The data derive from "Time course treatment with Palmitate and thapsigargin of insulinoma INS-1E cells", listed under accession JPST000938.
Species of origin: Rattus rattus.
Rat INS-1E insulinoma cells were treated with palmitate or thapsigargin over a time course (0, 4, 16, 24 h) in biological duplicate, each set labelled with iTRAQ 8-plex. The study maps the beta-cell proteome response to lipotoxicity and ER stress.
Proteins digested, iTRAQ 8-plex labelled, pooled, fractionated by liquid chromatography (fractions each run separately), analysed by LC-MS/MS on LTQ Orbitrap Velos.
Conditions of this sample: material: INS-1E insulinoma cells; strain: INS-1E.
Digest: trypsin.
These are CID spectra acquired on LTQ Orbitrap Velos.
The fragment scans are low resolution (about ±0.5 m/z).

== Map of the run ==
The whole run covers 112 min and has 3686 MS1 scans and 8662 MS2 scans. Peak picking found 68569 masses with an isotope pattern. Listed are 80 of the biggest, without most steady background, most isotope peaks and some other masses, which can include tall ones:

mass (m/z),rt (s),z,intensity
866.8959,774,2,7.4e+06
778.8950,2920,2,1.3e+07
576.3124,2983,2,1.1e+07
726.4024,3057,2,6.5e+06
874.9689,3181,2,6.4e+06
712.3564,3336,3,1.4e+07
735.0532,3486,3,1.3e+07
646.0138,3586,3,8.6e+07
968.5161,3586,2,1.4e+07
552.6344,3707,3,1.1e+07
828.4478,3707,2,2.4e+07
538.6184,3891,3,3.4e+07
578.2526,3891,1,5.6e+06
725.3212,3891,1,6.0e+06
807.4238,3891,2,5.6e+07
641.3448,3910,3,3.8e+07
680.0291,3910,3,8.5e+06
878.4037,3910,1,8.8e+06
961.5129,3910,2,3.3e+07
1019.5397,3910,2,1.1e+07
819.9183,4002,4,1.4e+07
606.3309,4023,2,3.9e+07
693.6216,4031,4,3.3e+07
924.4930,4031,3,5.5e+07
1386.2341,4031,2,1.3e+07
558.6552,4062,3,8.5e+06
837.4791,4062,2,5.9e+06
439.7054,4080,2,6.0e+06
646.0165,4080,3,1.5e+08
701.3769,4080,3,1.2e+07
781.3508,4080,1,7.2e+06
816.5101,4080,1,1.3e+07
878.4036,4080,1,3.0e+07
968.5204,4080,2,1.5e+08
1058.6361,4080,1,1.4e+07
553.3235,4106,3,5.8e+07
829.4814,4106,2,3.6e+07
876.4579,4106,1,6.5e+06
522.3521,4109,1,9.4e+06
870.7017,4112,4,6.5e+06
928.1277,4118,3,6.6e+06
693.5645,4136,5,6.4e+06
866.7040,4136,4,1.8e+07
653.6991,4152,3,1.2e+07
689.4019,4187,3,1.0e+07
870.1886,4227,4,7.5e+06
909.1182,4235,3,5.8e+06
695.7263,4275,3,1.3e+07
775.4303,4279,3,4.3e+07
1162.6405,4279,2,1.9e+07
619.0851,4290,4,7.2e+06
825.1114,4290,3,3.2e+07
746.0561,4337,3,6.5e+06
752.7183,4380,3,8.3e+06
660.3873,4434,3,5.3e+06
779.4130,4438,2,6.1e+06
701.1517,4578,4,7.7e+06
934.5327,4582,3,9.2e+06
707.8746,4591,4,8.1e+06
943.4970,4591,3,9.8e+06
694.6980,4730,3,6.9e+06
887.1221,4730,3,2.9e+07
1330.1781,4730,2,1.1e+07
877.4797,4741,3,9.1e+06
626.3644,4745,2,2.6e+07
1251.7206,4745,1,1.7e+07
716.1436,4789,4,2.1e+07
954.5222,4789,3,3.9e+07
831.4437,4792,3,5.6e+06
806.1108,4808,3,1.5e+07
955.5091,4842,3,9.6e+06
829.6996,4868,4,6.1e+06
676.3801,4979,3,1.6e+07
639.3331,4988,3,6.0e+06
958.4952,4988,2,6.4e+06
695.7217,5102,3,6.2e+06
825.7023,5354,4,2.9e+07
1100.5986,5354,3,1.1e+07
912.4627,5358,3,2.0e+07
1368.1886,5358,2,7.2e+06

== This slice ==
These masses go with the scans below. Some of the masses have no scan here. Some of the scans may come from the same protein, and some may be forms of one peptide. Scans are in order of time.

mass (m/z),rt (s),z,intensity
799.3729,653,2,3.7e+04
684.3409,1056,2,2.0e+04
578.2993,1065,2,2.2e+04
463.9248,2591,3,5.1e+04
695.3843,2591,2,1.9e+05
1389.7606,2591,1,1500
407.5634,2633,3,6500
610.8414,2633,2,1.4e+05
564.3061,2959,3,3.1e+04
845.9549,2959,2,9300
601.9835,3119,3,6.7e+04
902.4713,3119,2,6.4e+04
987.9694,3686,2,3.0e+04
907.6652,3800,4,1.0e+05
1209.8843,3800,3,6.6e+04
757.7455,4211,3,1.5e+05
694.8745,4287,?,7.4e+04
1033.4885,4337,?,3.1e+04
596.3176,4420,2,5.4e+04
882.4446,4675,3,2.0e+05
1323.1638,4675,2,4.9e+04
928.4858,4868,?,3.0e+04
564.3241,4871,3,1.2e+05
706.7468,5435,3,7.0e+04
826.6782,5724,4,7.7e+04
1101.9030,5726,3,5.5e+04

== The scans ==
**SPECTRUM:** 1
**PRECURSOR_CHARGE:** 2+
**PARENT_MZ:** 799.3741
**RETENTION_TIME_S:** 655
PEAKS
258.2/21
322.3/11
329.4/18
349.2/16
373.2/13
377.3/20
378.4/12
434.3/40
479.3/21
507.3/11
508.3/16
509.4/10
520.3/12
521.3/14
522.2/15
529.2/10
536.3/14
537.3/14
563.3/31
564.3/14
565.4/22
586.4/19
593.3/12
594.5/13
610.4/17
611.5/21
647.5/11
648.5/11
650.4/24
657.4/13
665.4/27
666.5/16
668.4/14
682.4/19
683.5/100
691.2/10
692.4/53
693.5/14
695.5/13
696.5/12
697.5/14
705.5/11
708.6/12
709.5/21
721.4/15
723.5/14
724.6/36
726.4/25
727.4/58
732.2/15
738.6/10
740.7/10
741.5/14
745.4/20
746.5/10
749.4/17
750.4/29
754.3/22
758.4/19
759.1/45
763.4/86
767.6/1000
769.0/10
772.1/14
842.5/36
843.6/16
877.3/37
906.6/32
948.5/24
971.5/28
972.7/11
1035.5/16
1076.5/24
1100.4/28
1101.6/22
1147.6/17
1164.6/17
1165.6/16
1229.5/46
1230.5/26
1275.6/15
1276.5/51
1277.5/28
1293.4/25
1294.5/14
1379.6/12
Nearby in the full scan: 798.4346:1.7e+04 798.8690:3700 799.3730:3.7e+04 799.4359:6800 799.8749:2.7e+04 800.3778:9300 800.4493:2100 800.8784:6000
Identified fragments: 434.3 b1; 563.3 b2; 564.3 b2 isotope; 650.4 y6; 692.4 b3; 693.5 b3 isotope; 877.3 b5; 906.6 y9; 948.5 b6; 1076.5 b8; 1276.5 b10; 1277.5 b10 isotope
Suggested sequence: (+304.21)-EEEGQAGAAEM(+15.99)R (prob. 0.90)
From: CDK5 regulatory subunit-associated protein 3 (Cdk5rap3, Q9JLH7, Rattus norvegicus)

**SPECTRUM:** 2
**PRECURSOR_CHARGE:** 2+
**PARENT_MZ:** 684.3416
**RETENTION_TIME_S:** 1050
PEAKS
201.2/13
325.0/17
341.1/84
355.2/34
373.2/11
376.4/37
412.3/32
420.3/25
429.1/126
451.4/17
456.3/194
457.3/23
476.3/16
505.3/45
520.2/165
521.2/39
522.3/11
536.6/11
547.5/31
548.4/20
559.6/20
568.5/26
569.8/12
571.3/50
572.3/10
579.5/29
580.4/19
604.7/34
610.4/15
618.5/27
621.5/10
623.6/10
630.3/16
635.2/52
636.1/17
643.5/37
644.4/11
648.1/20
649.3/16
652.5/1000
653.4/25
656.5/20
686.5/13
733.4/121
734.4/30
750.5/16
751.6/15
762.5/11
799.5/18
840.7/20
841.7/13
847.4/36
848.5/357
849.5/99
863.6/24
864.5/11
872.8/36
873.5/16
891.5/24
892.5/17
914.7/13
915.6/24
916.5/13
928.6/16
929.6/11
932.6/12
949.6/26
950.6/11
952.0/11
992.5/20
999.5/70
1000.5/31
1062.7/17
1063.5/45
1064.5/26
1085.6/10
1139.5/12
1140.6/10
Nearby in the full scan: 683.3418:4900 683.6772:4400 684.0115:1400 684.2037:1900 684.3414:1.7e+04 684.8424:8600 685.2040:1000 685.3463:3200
Identified fragments: 376.4 b1; 505.3 b2; 520.2 y4; 521.2 y4 isotope; 618.5 b3; 635.2 y5; 636.1 y5 isotope; 733.4 b4; 734.4 b4 isotope; 848.5 b5; 849.5 b5 isotope; 863.6 y7; 864.5 y7 isotope; 949.6 b6; 950.6 b6 isotope
Suggested sequence: (+304.21)-AELDDTPM(+15.99)R (prob. 0.99)
From: Splicing factor proline and glutamine rich (Sfpq, A0ABZ3NND6, Rattus norvegicus)

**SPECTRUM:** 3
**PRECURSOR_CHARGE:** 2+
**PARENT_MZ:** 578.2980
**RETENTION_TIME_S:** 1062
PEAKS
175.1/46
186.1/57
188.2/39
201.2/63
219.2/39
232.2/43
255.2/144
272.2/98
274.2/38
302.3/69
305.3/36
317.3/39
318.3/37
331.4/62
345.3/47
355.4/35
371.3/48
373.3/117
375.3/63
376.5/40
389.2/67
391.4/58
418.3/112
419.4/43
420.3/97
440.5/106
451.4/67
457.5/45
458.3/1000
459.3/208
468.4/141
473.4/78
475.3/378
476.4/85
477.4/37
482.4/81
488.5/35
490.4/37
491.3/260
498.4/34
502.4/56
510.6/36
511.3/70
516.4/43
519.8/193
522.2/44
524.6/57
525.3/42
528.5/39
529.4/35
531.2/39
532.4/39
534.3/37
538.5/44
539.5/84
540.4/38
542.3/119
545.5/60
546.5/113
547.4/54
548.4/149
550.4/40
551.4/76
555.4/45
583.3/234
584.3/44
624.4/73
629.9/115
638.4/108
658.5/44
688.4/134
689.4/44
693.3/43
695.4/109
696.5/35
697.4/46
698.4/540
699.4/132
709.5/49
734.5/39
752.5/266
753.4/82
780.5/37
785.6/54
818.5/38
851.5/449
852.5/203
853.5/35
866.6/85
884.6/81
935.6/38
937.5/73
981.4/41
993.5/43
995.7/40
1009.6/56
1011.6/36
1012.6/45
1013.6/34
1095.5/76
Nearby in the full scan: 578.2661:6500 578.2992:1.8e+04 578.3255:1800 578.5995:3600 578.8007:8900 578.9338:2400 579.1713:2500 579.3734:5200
Identified fragments: 175.1 y1; 255.2 y2-NH3; 272.2 y2; 371.3 y3; 440.5 a1 or y4-H2O; 458.3 y4; 459.3 y4 isotope; 468.4 b1; 583.3 b2; 584.3 b2 isotope; 688.4 y6; 689.4 y6 isotope; 698.4 b3; 699.4 b3 isotope; 884.6 b5; 981.4 b6
Suggested sequence: (+304.21)-YDDSVPR (prob. 0.99)
From: Integrin subunit alpha 6 (Itga6, A0ABK0LL92, Rattus norvegicus)

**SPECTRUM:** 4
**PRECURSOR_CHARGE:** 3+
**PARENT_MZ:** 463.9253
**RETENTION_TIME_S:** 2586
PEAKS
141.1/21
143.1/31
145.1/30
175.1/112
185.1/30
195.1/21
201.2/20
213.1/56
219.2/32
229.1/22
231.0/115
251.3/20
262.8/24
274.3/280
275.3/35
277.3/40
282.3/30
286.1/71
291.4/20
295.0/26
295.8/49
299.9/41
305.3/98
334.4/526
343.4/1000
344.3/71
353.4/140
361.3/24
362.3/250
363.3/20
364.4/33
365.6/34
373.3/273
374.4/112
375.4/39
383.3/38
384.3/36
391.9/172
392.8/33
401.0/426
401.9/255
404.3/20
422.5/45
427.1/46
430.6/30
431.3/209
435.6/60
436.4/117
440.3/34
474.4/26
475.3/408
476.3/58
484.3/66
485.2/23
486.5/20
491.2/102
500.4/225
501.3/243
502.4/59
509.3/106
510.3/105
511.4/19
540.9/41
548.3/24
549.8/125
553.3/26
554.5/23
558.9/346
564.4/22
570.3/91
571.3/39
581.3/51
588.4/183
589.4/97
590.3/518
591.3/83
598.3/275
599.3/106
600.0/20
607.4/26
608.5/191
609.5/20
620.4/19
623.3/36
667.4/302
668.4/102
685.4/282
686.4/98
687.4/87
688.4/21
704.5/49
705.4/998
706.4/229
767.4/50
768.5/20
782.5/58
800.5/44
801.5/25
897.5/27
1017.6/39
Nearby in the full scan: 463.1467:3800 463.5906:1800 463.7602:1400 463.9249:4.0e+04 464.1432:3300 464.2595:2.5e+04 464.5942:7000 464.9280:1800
Identified fragments: 175.1 y1; 274.3 y2; 334.4 y6-H2O²⁺ or a1; 343.4 y6²⁺; 353.4 b4²⁺; 362.3 b1; 363.3 b1 isotope; 373.3 y3; 401.0 y7²⁺; 436.4 b6-H2O²⁺; 475.3 b2; 476.3 b2 isotope; 484.3 y4-NH3; 485.2 y4-NH3 isotope; 500.4 b7-H2O²⁺; 501.3 y4; 502.4 y4 isotope; 509.3 b7²⁺; 549.8 b8-H2O²⁺; 558.9 b8²⁺; 570.3 y5-H2O; 588.4 y5; 590.3 b3; 591.3 b3 isotope; 608.5 b9²⁺; 685.4 y6; 686.4 y6 isotope; 705.4 b4; 706.4 b4 isotope; 800.5 y7; 801.5 y7 isotope; 1017.6 b7
Suggested sequence: (+304.21)-GLDDPSQVVR (prob. 0.99)
From: Importin 4 (Predicted), isoform CRA_b (Ipo4, A6KH24, Rattus norvegicus)

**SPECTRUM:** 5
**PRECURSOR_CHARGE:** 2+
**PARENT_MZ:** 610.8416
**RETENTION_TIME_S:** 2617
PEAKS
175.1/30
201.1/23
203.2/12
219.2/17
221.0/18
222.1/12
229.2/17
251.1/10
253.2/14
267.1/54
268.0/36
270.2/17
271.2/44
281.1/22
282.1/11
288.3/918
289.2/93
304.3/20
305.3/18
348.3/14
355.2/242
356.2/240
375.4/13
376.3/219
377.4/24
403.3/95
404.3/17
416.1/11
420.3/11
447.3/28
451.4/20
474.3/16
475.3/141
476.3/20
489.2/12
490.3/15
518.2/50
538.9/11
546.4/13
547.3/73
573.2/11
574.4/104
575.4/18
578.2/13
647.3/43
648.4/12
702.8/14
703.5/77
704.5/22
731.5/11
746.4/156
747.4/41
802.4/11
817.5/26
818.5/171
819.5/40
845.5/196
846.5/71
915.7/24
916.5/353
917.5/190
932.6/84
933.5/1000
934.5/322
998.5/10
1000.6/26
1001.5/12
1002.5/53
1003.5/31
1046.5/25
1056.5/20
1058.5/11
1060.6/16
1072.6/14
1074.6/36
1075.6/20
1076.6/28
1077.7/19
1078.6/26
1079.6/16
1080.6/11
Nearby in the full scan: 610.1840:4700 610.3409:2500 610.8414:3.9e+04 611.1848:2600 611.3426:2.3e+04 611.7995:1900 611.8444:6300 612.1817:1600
Identified fragments: 175.1 y1; 271.2 y2-NH3; 288.3 y2; 376.3 b1; 377.4 b1 isotope; 403.3 y3; 404.3 y3 isotope; 447.3 a2; 475.3 b2; 476.3 b2 isotope; 518.2 y4; 574.4 b3; 575.4 b3 isotope; 647.3 y5; 648.4 y5 isotope; 703.5 b4; 704.5 b4 isotope; 746.4 y6; 747.4 y6 isotope; 818.5 b5; 819.5 b5 isotope; 845.5 y7; 846.5 y7 isotope; 933.5 b6; 934.5 b6 isotope; 1046.5 b7
Suggested sequence: (+304.21)-AVVEDDLR (prob. 0.99)
From: Arf-GAP with GTPase, ANK repeat and PH domain-containing protein 3 (Agap3, A0A0G2K2D4, Rattus norvegicus)

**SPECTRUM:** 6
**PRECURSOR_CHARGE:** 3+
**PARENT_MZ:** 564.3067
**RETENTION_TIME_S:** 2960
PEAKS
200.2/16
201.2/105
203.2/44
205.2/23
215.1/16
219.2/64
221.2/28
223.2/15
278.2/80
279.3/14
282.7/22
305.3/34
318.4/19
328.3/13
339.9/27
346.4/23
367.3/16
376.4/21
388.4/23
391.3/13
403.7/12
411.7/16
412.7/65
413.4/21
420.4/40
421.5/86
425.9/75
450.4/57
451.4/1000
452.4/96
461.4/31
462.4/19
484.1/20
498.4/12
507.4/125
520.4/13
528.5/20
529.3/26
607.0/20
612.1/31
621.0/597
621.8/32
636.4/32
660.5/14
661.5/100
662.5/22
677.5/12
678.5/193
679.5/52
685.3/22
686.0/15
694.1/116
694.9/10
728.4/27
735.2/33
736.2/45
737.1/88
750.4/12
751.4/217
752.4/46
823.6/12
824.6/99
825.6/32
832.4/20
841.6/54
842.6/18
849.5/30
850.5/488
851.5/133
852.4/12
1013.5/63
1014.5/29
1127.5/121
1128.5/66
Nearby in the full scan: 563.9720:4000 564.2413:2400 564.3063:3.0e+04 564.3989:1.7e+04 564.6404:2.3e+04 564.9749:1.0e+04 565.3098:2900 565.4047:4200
Identified fragments: 282.7 y2²⁺; 339.9 y3²⁺; 376.4 b4²⁺; 421.5 y4²⁺; 425.9 b5²⁺; 451.4 y1; 452.4 y1 isotope; 507.4 b2; 621.0 b8²⁺; 661.5 y3-NH3; 662.5 y3-NH3 isotope; 678.5 y3; 679.5 y3 isotope; 751.4 b4; 752.4 b4 isotope; 824.6 y4-NH3; 825.6 y4-NH3 isotope; 841.6 y4; 842.6 y4 isotope; 850.5 b5; 851.5 b5 isotope; 1013.5 b6; 1014.5 b6 isotope; 1127.5 b7; 1128.5 b7 isotope
Suggested sequence: (+304.21)-DSEDVYNLK(+304.21) (prob. 0.99)
From: Carboxymethylenebutenolidase homolog (Cmbl, Q7TP52, Rattus norvegicus)

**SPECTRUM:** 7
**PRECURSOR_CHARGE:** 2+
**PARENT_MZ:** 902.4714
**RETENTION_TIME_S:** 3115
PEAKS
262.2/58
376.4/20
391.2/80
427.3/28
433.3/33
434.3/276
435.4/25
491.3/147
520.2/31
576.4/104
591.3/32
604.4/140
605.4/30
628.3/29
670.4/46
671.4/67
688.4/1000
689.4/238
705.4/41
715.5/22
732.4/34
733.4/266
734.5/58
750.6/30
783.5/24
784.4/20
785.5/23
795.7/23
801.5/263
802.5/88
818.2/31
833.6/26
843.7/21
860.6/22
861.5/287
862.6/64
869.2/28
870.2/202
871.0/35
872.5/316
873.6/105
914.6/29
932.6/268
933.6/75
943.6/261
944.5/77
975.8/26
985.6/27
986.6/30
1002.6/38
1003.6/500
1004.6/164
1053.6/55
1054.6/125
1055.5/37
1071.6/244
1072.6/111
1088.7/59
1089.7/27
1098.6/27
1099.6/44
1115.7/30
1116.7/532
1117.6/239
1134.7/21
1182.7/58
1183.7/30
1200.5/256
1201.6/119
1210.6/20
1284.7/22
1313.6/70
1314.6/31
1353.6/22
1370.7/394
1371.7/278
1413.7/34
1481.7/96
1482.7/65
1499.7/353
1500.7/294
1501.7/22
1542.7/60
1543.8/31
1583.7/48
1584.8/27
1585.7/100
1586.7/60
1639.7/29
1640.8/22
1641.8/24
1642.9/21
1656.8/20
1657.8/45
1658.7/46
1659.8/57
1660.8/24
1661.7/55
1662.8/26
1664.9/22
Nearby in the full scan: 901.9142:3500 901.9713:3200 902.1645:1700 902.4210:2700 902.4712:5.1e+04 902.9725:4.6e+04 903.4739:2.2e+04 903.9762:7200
Identified fragments: 262.2 y2; 391.2 y3; 434.3 b1; 435.4 b1 isotope; 491.3 b2; 520.2 y4; 576.4 a3; 591.3 y5; 604.4 b3; 605.4 b3 isotope; 670.4 y6-H2O; 671.4 y6-NH3; 688.4 y6; 689.4 y6 isotope; 705.4 a4; 715.5 b4-H2O; 733.4 b4; 734.5 b4 isotope; 783.5 y7-H2O; 801.5 y7; 802.5 y7 isotope; 833.6 a5; 861.5 b5; 862.6 b5 isotope; 872.5 y8; 873.6 y8 isotope; 914.6 b6-H2O; 932.6 b6; 933.6 b6 isotope; 943.6 y9; 944.5 y9 isotope; 985.6 b7-H2O; 986.6 b7-NH3; 1003.6 b7; 1004.6 b7 isotope; 1053.6 y10-H2O; 1054.6 y10-NH3; 1055.5 y10-NH3 isotope; 1071.6 y10; 1072.6 y10 isotope; 1088.7 a8; 1098.6 b8-H2O; 1099.6 b8-NH3; 1116.7 b8; 1117.6 b8 isotope; 1182.7 y11-H2O; 1200.5 y11; 1201.6 y11 isotope; 1284.7 b10; 1313.6 y12; 1314.6 y12 isotope; 1353.6 y13-NH3; 1370.7 y13; 1371.7 y13 isotope; 1413.7 b11
Suggested sequence: (+304.21)-EGLEQAALPAEESR (prob. 0.99)
From: Thioredoxin-related transmembrane protein 4 (Tmx4, G3V912, Rattus norvegicus)

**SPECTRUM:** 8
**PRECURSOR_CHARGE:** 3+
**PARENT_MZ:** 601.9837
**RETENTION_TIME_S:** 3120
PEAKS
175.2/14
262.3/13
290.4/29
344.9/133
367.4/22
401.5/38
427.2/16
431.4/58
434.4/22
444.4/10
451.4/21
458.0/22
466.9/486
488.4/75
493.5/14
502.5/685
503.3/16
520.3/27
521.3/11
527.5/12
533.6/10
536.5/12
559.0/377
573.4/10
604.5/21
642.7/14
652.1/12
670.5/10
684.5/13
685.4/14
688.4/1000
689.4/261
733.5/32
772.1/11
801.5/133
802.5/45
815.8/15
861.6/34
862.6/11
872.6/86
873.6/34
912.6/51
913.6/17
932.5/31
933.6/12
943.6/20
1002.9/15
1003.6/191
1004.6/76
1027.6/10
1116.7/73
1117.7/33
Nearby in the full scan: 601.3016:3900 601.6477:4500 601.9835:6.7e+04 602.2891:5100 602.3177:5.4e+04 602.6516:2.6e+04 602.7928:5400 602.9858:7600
Same neutral mass as scan 7, at another charge and at about the same time. Shared peaks include scan 7's b6, b7, b8, y4, y6, y7, y8 and y9.
Identified fragments: 344.9 y6²⁺; 401.5 y7²⁺; 431.4 b5²⁺; 434.4 b1; 466.9 b6²⁺; 502.5 b7²⁺; 520.3 y4; 521.3 y4 isotope; 559.0 b8²⁺; 604.5 b3; 688.4 y6; 689.4 y6 isotope; 733.5 b4; 801.5 y7; 802.5 y7 isotope; 861.6 b5; 862.6 b5 isotope; 872.6 y8; 873.6 y8 isotope; 932.5 b6; 933.6 b6 isotope; 943.6 y9; 1003.6 b7; 1004.6 b7 isotope; 1116.7 b8; 1117.7 b8 isotope
Suggested sequence: (+304.21)-EGLEQAALPAEESR (prob. 0.99)
From: Thioredoxin-related transmembrane protein 4 (Tmx4, G3V912, Rattus norvegicus)

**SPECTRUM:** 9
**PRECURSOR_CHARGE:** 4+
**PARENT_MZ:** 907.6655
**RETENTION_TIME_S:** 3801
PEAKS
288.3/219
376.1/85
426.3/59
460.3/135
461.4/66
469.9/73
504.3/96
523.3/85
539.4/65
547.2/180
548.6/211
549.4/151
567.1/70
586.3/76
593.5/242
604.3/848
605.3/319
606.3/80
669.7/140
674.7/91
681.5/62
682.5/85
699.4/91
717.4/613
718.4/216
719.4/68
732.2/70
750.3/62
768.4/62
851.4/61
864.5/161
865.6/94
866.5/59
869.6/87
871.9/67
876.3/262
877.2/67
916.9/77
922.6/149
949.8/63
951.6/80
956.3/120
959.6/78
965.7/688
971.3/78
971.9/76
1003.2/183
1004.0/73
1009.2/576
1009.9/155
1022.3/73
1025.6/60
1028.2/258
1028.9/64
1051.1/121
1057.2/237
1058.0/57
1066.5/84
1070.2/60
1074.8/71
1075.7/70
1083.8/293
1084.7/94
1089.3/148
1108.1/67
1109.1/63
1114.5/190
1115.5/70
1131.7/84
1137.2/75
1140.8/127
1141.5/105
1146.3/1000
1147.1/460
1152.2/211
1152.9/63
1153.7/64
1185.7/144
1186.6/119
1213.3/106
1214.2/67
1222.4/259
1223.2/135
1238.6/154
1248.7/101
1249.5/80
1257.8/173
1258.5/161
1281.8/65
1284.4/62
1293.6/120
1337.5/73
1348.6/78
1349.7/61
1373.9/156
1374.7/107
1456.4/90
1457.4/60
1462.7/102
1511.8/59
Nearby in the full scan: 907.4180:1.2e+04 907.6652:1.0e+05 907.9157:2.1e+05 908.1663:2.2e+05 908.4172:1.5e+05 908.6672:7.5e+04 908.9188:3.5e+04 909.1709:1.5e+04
Identified fragments: 288.3 y2; 460.3 y4; 523.3 b2; 547.2 y5; 586.3 y6-H2O; 593.5 b10²⁺; 604.3 y6; 605.3 y6 isotope; 681.5 b4; 699.4 y7-H2O; 717.4 y7; 718.4 y7 isotope; 750.3 b5-H2O; 768.4 b5; 851.4 b6-H2O; 864.5 y8; 865.6 y8 isotope; 869.6 b6; 951.6 y9; 1025.6 b8-H2O; 1066.5 y10; 1083.8 y20²⁺; 1089.3 b18²⁺; 1114.5 b9; 1115.5 b9 isotope; 1140.8 y21²⁺; 1146.3 b19²⁺; 1153.7 y11; 1185.7 b10; 1186.6 b10 isotope; 1222.4 y22²⁺; 1248.7 y23-H2O²⁺; 1257.8 y23²⁺; 1281.8 b22²⁺; 1293.6 y24²⁺; 1337.5 y13; 1348.6 b11; 1349.7 b11 isotope; 1456.4 b25²⁺; 1462.7 b12
Suggested sequence: (+304.21)-AFTGSTSSAAYNPDYHSDNPSSDSFLGSGDIR (prob. 0.99)
From: SUMO specific peptidase 1 (Senp1, A0A0G2K1R8, Rattus norvegicus)

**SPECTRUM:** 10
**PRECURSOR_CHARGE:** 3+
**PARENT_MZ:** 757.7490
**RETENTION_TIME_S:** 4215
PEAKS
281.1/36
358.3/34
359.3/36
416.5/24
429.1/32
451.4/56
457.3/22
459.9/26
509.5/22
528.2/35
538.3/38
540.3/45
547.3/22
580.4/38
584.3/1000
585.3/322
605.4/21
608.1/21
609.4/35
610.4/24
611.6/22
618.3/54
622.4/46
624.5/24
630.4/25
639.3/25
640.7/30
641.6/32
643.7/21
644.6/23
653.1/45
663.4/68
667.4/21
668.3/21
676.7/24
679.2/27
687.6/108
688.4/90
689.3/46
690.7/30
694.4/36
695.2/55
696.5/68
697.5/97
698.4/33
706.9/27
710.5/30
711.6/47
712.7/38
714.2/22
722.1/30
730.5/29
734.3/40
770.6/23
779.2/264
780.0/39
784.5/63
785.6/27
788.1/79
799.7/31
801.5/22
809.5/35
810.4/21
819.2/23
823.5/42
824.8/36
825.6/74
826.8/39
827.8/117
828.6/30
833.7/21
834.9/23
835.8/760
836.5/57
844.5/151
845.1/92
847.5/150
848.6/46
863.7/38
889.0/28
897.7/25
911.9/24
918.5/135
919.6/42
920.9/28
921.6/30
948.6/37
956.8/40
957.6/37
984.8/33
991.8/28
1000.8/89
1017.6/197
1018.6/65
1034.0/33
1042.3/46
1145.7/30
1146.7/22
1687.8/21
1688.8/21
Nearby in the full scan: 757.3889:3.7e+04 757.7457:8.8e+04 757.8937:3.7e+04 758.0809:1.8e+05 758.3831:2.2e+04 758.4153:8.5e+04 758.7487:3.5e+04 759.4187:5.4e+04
Identified fragments: 359.3 y3; 584.3 y5; 585.3 y5 isotope; 630.4 b10²⁺; 663.4 b4; 687.6 b11²⁺; 697.5 y6; 698.4 y6 isotope; 779.2 b13-H2O²⁺; 784.5 y7; 785.6 y7 isotope; 835.8 b14-H2O²⁺; 844.5 b14²⁺; 847.5 b6; 848.6 b6 isotope; 897.7 y8; 918.5 b7; 919.6 b7 isotope; 1000.8 b17²⁺; 1017.6 b8; 1018.6 b8 isotope; 1145.7 b9; 1146.7 b9 isotope
Suggested sequence: (+304.21)-GDSVALAVQNDLSIPQSPR (prob. 0.90)
From: Serine/threonine-protein kinase 16 (Stk16, P57760, Rattus norvegicus)

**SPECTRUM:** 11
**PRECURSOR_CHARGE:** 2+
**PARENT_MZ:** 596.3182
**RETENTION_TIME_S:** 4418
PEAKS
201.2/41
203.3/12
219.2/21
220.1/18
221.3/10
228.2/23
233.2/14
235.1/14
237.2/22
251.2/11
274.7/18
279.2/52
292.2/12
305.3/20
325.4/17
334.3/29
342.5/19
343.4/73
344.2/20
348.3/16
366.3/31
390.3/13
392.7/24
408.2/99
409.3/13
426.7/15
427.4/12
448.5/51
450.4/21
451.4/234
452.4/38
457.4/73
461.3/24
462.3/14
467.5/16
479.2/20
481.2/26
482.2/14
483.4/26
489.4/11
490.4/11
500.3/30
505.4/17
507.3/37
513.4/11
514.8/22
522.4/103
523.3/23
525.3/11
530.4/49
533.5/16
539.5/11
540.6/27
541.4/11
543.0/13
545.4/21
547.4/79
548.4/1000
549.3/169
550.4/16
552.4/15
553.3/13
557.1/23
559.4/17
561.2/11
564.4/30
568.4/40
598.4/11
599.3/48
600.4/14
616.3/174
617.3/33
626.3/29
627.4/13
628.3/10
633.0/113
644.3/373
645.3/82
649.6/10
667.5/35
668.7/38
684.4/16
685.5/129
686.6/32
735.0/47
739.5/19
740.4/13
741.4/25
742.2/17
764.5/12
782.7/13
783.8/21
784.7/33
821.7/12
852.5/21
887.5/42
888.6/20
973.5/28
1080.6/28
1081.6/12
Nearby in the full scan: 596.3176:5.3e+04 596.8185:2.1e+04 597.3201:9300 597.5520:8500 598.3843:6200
Identified fragments: no ion series assigned
Suggested sequence: not identified

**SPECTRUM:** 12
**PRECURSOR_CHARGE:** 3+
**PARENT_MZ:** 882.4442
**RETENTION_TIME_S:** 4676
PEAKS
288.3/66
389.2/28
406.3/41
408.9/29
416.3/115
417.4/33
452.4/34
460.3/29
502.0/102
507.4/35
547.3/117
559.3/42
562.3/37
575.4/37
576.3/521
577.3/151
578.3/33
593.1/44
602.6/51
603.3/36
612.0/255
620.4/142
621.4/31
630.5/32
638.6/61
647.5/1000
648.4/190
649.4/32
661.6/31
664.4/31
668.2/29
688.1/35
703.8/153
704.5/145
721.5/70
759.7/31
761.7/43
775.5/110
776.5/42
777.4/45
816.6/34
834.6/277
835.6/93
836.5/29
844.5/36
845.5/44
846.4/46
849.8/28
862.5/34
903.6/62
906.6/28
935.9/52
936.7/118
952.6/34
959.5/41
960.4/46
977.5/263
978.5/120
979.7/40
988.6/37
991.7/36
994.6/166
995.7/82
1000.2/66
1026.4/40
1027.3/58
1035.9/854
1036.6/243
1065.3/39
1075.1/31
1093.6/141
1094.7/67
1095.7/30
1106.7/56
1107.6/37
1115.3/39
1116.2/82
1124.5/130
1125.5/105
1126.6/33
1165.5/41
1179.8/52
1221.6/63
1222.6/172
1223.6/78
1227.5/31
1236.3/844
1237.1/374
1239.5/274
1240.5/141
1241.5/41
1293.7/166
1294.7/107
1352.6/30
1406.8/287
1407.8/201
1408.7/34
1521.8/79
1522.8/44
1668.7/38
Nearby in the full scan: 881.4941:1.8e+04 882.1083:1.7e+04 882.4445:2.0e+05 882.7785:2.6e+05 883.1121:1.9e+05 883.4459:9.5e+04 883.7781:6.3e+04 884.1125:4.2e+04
Identified fragments: 288.3 y2; 406.3 b1; 416.3 y3; 417.4 y3 isotope; 507.4 b2; 547.3 b7²⁺; 576.3 y4; 577.3 y4 isotope; 612.0 b8²⁺ or y10-NH3²⁺; 620.4 b3 or y10²⁺; 647.5 y5; 648.4 y5 isotope; 721.5 b4; 775.5 y6; 776.5 y6 isotope; 816.6 b5-H2O; 834.6 b5; 835.6 b5 isotope; 844.5 y7-H2O; 862.5 y7; 906.6 y15²⁺; 959.5 y8-H2O; 960.4 y8-NH3; 977.5 y8; 978.5 y8 isotope; 994.6 b6; 995.7 b6 isotope; 1035.9 b16²⁺; 1093.6 b7; 1094.7 b7 isotope; 1124.5 y9; 1125.5 y9 isotope; 1222.6 b8; 1223.6 b8 isotope; 1236.3 b19²⁺; 1239.5 y10; 1240.5 y10 isotope; 1293.7 b9; 1294.7 b9 isotope; 1352.6 y11; 1406.8 b10; 1407.8 b10 isotope; 1521.8 b11; 1522.8 b11 isotope
Suggested sequence: (+304.21)-TTLTLC(+57.02)VEAIDFDSQAC(+57.02)QLR (prob. 0.99)
From: Protein pelota homolog (Pelo, Q5XIP1, Rattus norvegicus)

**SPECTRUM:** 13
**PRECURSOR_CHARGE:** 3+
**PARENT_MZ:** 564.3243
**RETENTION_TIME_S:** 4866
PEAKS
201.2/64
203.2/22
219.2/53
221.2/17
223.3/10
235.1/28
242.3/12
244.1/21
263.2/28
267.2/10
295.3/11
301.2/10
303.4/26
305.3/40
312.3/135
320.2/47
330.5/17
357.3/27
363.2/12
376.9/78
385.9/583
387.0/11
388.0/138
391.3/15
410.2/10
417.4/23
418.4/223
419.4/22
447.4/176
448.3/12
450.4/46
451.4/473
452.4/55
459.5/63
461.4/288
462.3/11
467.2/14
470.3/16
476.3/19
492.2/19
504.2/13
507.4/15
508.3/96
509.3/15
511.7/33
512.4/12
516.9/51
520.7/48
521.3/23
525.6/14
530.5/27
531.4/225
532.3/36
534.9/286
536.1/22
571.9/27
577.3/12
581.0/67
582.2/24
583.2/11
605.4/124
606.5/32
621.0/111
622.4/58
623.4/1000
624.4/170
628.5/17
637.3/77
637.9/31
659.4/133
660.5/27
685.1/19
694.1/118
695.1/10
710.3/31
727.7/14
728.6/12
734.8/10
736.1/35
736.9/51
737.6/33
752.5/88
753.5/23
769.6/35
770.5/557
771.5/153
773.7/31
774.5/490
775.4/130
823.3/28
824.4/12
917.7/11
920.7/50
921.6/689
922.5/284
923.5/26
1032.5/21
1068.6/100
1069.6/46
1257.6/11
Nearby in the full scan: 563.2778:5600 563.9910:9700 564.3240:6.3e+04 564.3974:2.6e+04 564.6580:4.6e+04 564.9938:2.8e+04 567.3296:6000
Identified fragments: 388.0 b4²⁺ or y9³⁺; 418.4 b1; 419.4 b1 isotope; 459.5 y7²⁺; 516.9 y8²⁺; 531.4 b2; 532.3 b2 isotope; 581.0 y9²⁺; 637.3 y10²⁺; 659.4 b3; 660.5 b3 isotope; 774.5 b4; 775.4 b4 isotope; 1032.5 y8
Suggested sequence: (+304.21)-LLQDMDINRLR (prob. 0.85)
From: Lipopolysaccharide-responsive and beige-like anchor protein (Lrba, A0A0G2JYR4, Rattus norvegicus)

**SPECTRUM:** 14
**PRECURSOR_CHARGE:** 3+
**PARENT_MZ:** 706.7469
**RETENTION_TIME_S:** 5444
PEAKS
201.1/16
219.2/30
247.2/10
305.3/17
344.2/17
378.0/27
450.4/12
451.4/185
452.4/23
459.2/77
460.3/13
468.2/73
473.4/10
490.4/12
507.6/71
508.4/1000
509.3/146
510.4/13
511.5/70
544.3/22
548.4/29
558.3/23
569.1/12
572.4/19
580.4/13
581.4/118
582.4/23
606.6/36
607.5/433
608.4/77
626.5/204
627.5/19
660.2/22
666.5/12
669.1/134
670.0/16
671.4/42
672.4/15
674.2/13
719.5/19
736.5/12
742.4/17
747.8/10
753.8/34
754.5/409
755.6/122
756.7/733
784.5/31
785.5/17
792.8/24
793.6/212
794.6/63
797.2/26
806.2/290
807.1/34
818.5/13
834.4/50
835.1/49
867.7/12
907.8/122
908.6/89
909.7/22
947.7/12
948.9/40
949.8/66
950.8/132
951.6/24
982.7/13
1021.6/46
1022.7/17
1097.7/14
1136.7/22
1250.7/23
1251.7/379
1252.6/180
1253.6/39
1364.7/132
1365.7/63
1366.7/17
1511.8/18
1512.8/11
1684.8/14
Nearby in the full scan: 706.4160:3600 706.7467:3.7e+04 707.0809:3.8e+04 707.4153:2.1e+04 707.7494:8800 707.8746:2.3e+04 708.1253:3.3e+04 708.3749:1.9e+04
Identified fragments: 451.4 y1; 452.4 y1 isotope; 468.2 b1; 508.4 y2; 509.3 y2 isotope; 511.5 b6²⁺; 581.4 b2; 582.4 b2 isotope; 607.5 y3; 608.4 y3 isotope; 626.5 b8²⁺; 754.5 y4; 755.6 y4 isotope; 756.7 b10²⁺; 793.6 b4; 794.6 b4 isotope; 797.2 b11-H2O²⁺; 806.2 b11²⁺; 834.4 b12²⁺; 1021.6 b6; 1022.7 b6 isotope; 1097.7 y7; 1136.7 b7; 1251.7 b8; 1252.6 b8 isotope; 1364.7 b9; 1365.7 b9 isotope; 1511.8 b10; 1512.8 b10 isotope
Suggested sequence: (+304.21)-YILVDIDDIFVGK(+304.21) (prob. 0.99)
From: Bifunctional heparan sulfate N-deacetylase/N-sulfotransferase 1 (Ndst1, Q02353, Rattus norvegicus)

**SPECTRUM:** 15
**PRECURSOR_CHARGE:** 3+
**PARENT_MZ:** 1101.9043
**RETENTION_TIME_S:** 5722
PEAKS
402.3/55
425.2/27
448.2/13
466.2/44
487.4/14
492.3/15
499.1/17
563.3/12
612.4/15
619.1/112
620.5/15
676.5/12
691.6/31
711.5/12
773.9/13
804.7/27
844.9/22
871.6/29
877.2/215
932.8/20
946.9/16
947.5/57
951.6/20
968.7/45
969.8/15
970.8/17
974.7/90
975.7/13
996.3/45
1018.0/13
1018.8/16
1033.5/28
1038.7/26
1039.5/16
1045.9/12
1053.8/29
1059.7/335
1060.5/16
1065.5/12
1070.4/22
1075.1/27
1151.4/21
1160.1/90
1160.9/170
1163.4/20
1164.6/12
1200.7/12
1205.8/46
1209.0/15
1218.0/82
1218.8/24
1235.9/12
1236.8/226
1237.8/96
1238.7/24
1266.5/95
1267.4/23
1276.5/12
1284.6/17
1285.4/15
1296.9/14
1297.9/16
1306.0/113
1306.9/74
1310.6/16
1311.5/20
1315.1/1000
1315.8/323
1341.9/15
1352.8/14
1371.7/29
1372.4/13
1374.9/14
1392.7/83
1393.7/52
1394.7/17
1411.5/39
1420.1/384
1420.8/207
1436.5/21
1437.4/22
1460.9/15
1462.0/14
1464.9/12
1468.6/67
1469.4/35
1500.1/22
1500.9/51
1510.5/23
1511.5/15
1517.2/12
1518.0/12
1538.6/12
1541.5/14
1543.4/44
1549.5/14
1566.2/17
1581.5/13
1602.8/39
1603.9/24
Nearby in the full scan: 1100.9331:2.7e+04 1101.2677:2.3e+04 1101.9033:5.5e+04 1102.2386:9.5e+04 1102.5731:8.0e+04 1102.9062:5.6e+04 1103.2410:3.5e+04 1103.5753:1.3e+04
Identified fragments: 466.2 b3; 619.1 y8²⁺; 877.2 y20³⁺; 1038.7 y15²⁺; 1160.1 y17²⁺; 1218.0 y18²⁺; 1218.8 y8-H2O; 1236.8 y8; 1237.8 y8 isotope; 1266.5 y19²⁺; 1306.0 y20-H2O²⁺; 1315.1 y20²⁺; 1420.1 y22²⁺
Suggested sequence: (+42.01)-M(+15.99)EM(+15.99)PLPPDDQELRNVIDK(+304.21)LAQFVAR (prob. 0.99)
From: Calcium homeostasis endoplasmic reticulum protein (Cherp, D3ZAX5, Rattus norvegicus)

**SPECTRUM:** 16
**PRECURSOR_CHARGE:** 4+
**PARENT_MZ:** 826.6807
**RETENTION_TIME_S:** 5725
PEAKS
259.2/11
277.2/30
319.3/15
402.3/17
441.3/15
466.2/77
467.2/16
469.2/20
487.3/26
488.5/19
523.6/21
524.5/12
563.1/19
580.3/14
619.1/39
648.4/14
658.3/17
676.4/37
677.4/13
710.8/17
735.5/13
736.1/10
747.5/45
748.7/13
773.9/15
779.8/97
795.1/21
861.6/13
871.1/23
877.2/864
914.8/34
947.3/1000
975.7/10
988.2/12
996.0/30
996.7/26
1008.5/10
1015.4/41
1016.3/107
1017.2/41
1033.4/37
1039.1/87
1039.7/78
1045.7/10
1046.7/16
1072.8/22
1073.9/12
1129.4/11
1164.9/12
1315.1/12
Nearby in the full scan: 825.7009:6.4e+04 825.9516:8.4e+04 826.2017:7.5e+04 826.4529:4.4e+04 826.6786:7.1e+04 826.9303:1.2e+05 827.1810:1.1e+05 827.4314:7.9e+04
The same neutral mass as scan 15, at another charge and at about the same time. Shared peaks include that scan's b3, y8²⁺ and y20³⁺.
Identified fragments: 466.2 b3; 467.2 b3 isotope; 619.1 y8²⁺; 676.4 b5; 677.4 b5 isotope; 877.2 y20³⁺; 914.8 y21³⁺; 947.3 y22³⁺; 996.0 y23³⁺; 1039.1 y24³⁺ or y15²⁺
Suggested sequence: (+42.01)-M(+15.99)EM(+15.99)PLPPDDQELRNVIDK(+304.21)LAQFVAR (prob. 0.90)
From: Calcium homeostasis endoplasmic reticulum protein (Cherp, D3ZAX5, Rattus norvegicus)

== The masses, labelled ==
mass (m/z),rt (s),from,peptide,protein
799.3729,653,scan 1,(+304.21)-EEEGQAGAAEM(+15.99)R,Cdk5rap3
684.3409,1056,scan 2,(+304.21)-AELDDTPM(+15.99)R,Sfpq
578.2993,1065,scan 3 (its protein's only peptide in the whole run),(+304.21)-YDDSVPR,Itga6 (rests on one peptide)
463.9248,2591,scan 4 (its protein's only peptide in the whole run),(+304.21)-GLDDPSQVVR,Ipo4 (rests on one peptide)
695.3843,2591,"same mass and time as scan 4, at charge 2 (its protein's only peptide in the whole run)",(+304.21)-GLDDPSQVVR,Ipo4 (rests on one peptide)
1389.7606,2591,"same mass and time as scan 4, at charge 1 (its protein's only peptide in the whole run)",(+304.21)-GLDDPSQVVR,Ipo4 (rests on one peptide)
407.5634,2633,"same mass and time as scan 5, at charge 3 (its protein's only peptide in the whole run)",(+304.21)-AVVEDDLR,Agap3 (rests on one peptide)
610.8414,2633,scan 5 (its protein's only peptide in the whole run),(+304.21)-AVVEDDLR,Agap3 (rests on one peptide)
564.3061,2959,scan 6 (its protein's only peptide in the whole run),(+304.21)-DSEDVYNLK(+304.21),Cmbl (rests on one peptide)
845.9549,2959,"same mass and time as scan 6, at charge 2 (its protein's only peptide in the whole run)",(+304.21)-DSEDVYNLK(+304.21),Cmbl (rests on one peptide)
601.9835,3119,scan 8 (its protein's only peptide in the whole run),(+304.21)-EGLEQAALPAEESR,Tmx4 (rests on one peptide)
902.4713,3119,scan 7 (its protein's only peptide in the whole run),(+304.21)-EGLEQAALPAEESR,Tmx4 (rests on one peptide)
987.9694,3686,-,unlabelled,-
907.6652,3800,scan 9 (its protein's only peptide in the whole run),(+304.21)-AFTGSTSSAAYNPDYHSDNPSSDSFLGSGDIR,Senp1 (rests on one peptide)
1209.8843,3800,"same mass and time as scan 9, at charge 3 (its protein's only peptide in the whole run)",(+304.21)-AFTGSTSSAAYNPDYHSDNPSSDSFLGSGDIR,Senp1 (rests on one peptide)
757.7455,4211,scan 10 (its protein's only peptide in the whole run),(+304.21)-GDSVALAVQNDLSIPQSPR,Stk16 (rests on one peptide)
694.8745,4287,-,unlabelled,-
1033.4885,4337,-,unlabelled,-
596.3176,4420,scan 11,unlabelled,-
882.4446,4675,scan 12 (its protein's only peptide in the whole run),(+304.21)-TTLTLC(+57.02)VEAIDFDSQAC(+57.02)QLR,Pelo (rests on one peptide)
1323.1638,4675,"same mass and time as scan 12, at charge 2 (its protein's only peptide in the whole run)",(+304.21)-TTLTLC(+57.02)VEAIDFDSQAC(+57.02)QLR,Pelo (rests on one peptide)
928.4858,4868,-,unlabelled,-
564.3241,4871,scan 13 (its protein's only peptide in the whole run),(+304.21)-LLQDMDINRLR,Lrba (rests on one peptide)
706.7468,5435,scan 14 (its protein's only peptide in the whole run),(+304.21)-YILVDIDDIFVGK(+304.21),Ndst1 (rests on one peptide)
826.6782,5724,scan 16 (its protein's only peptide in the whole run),(+42.01)-M(+15.99)EM(+15.99)PLPPDDQELRNVIDK(+304.21)LAQFVAR,Cherp (rests on one peptide)
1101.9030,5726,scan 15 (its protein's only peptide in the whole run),(+42.01)-M(+15.99)EM(+15.99)PLPPDDQELRNVIDK(+304.21)LAQFVAR,Cherp (rests on one peptide)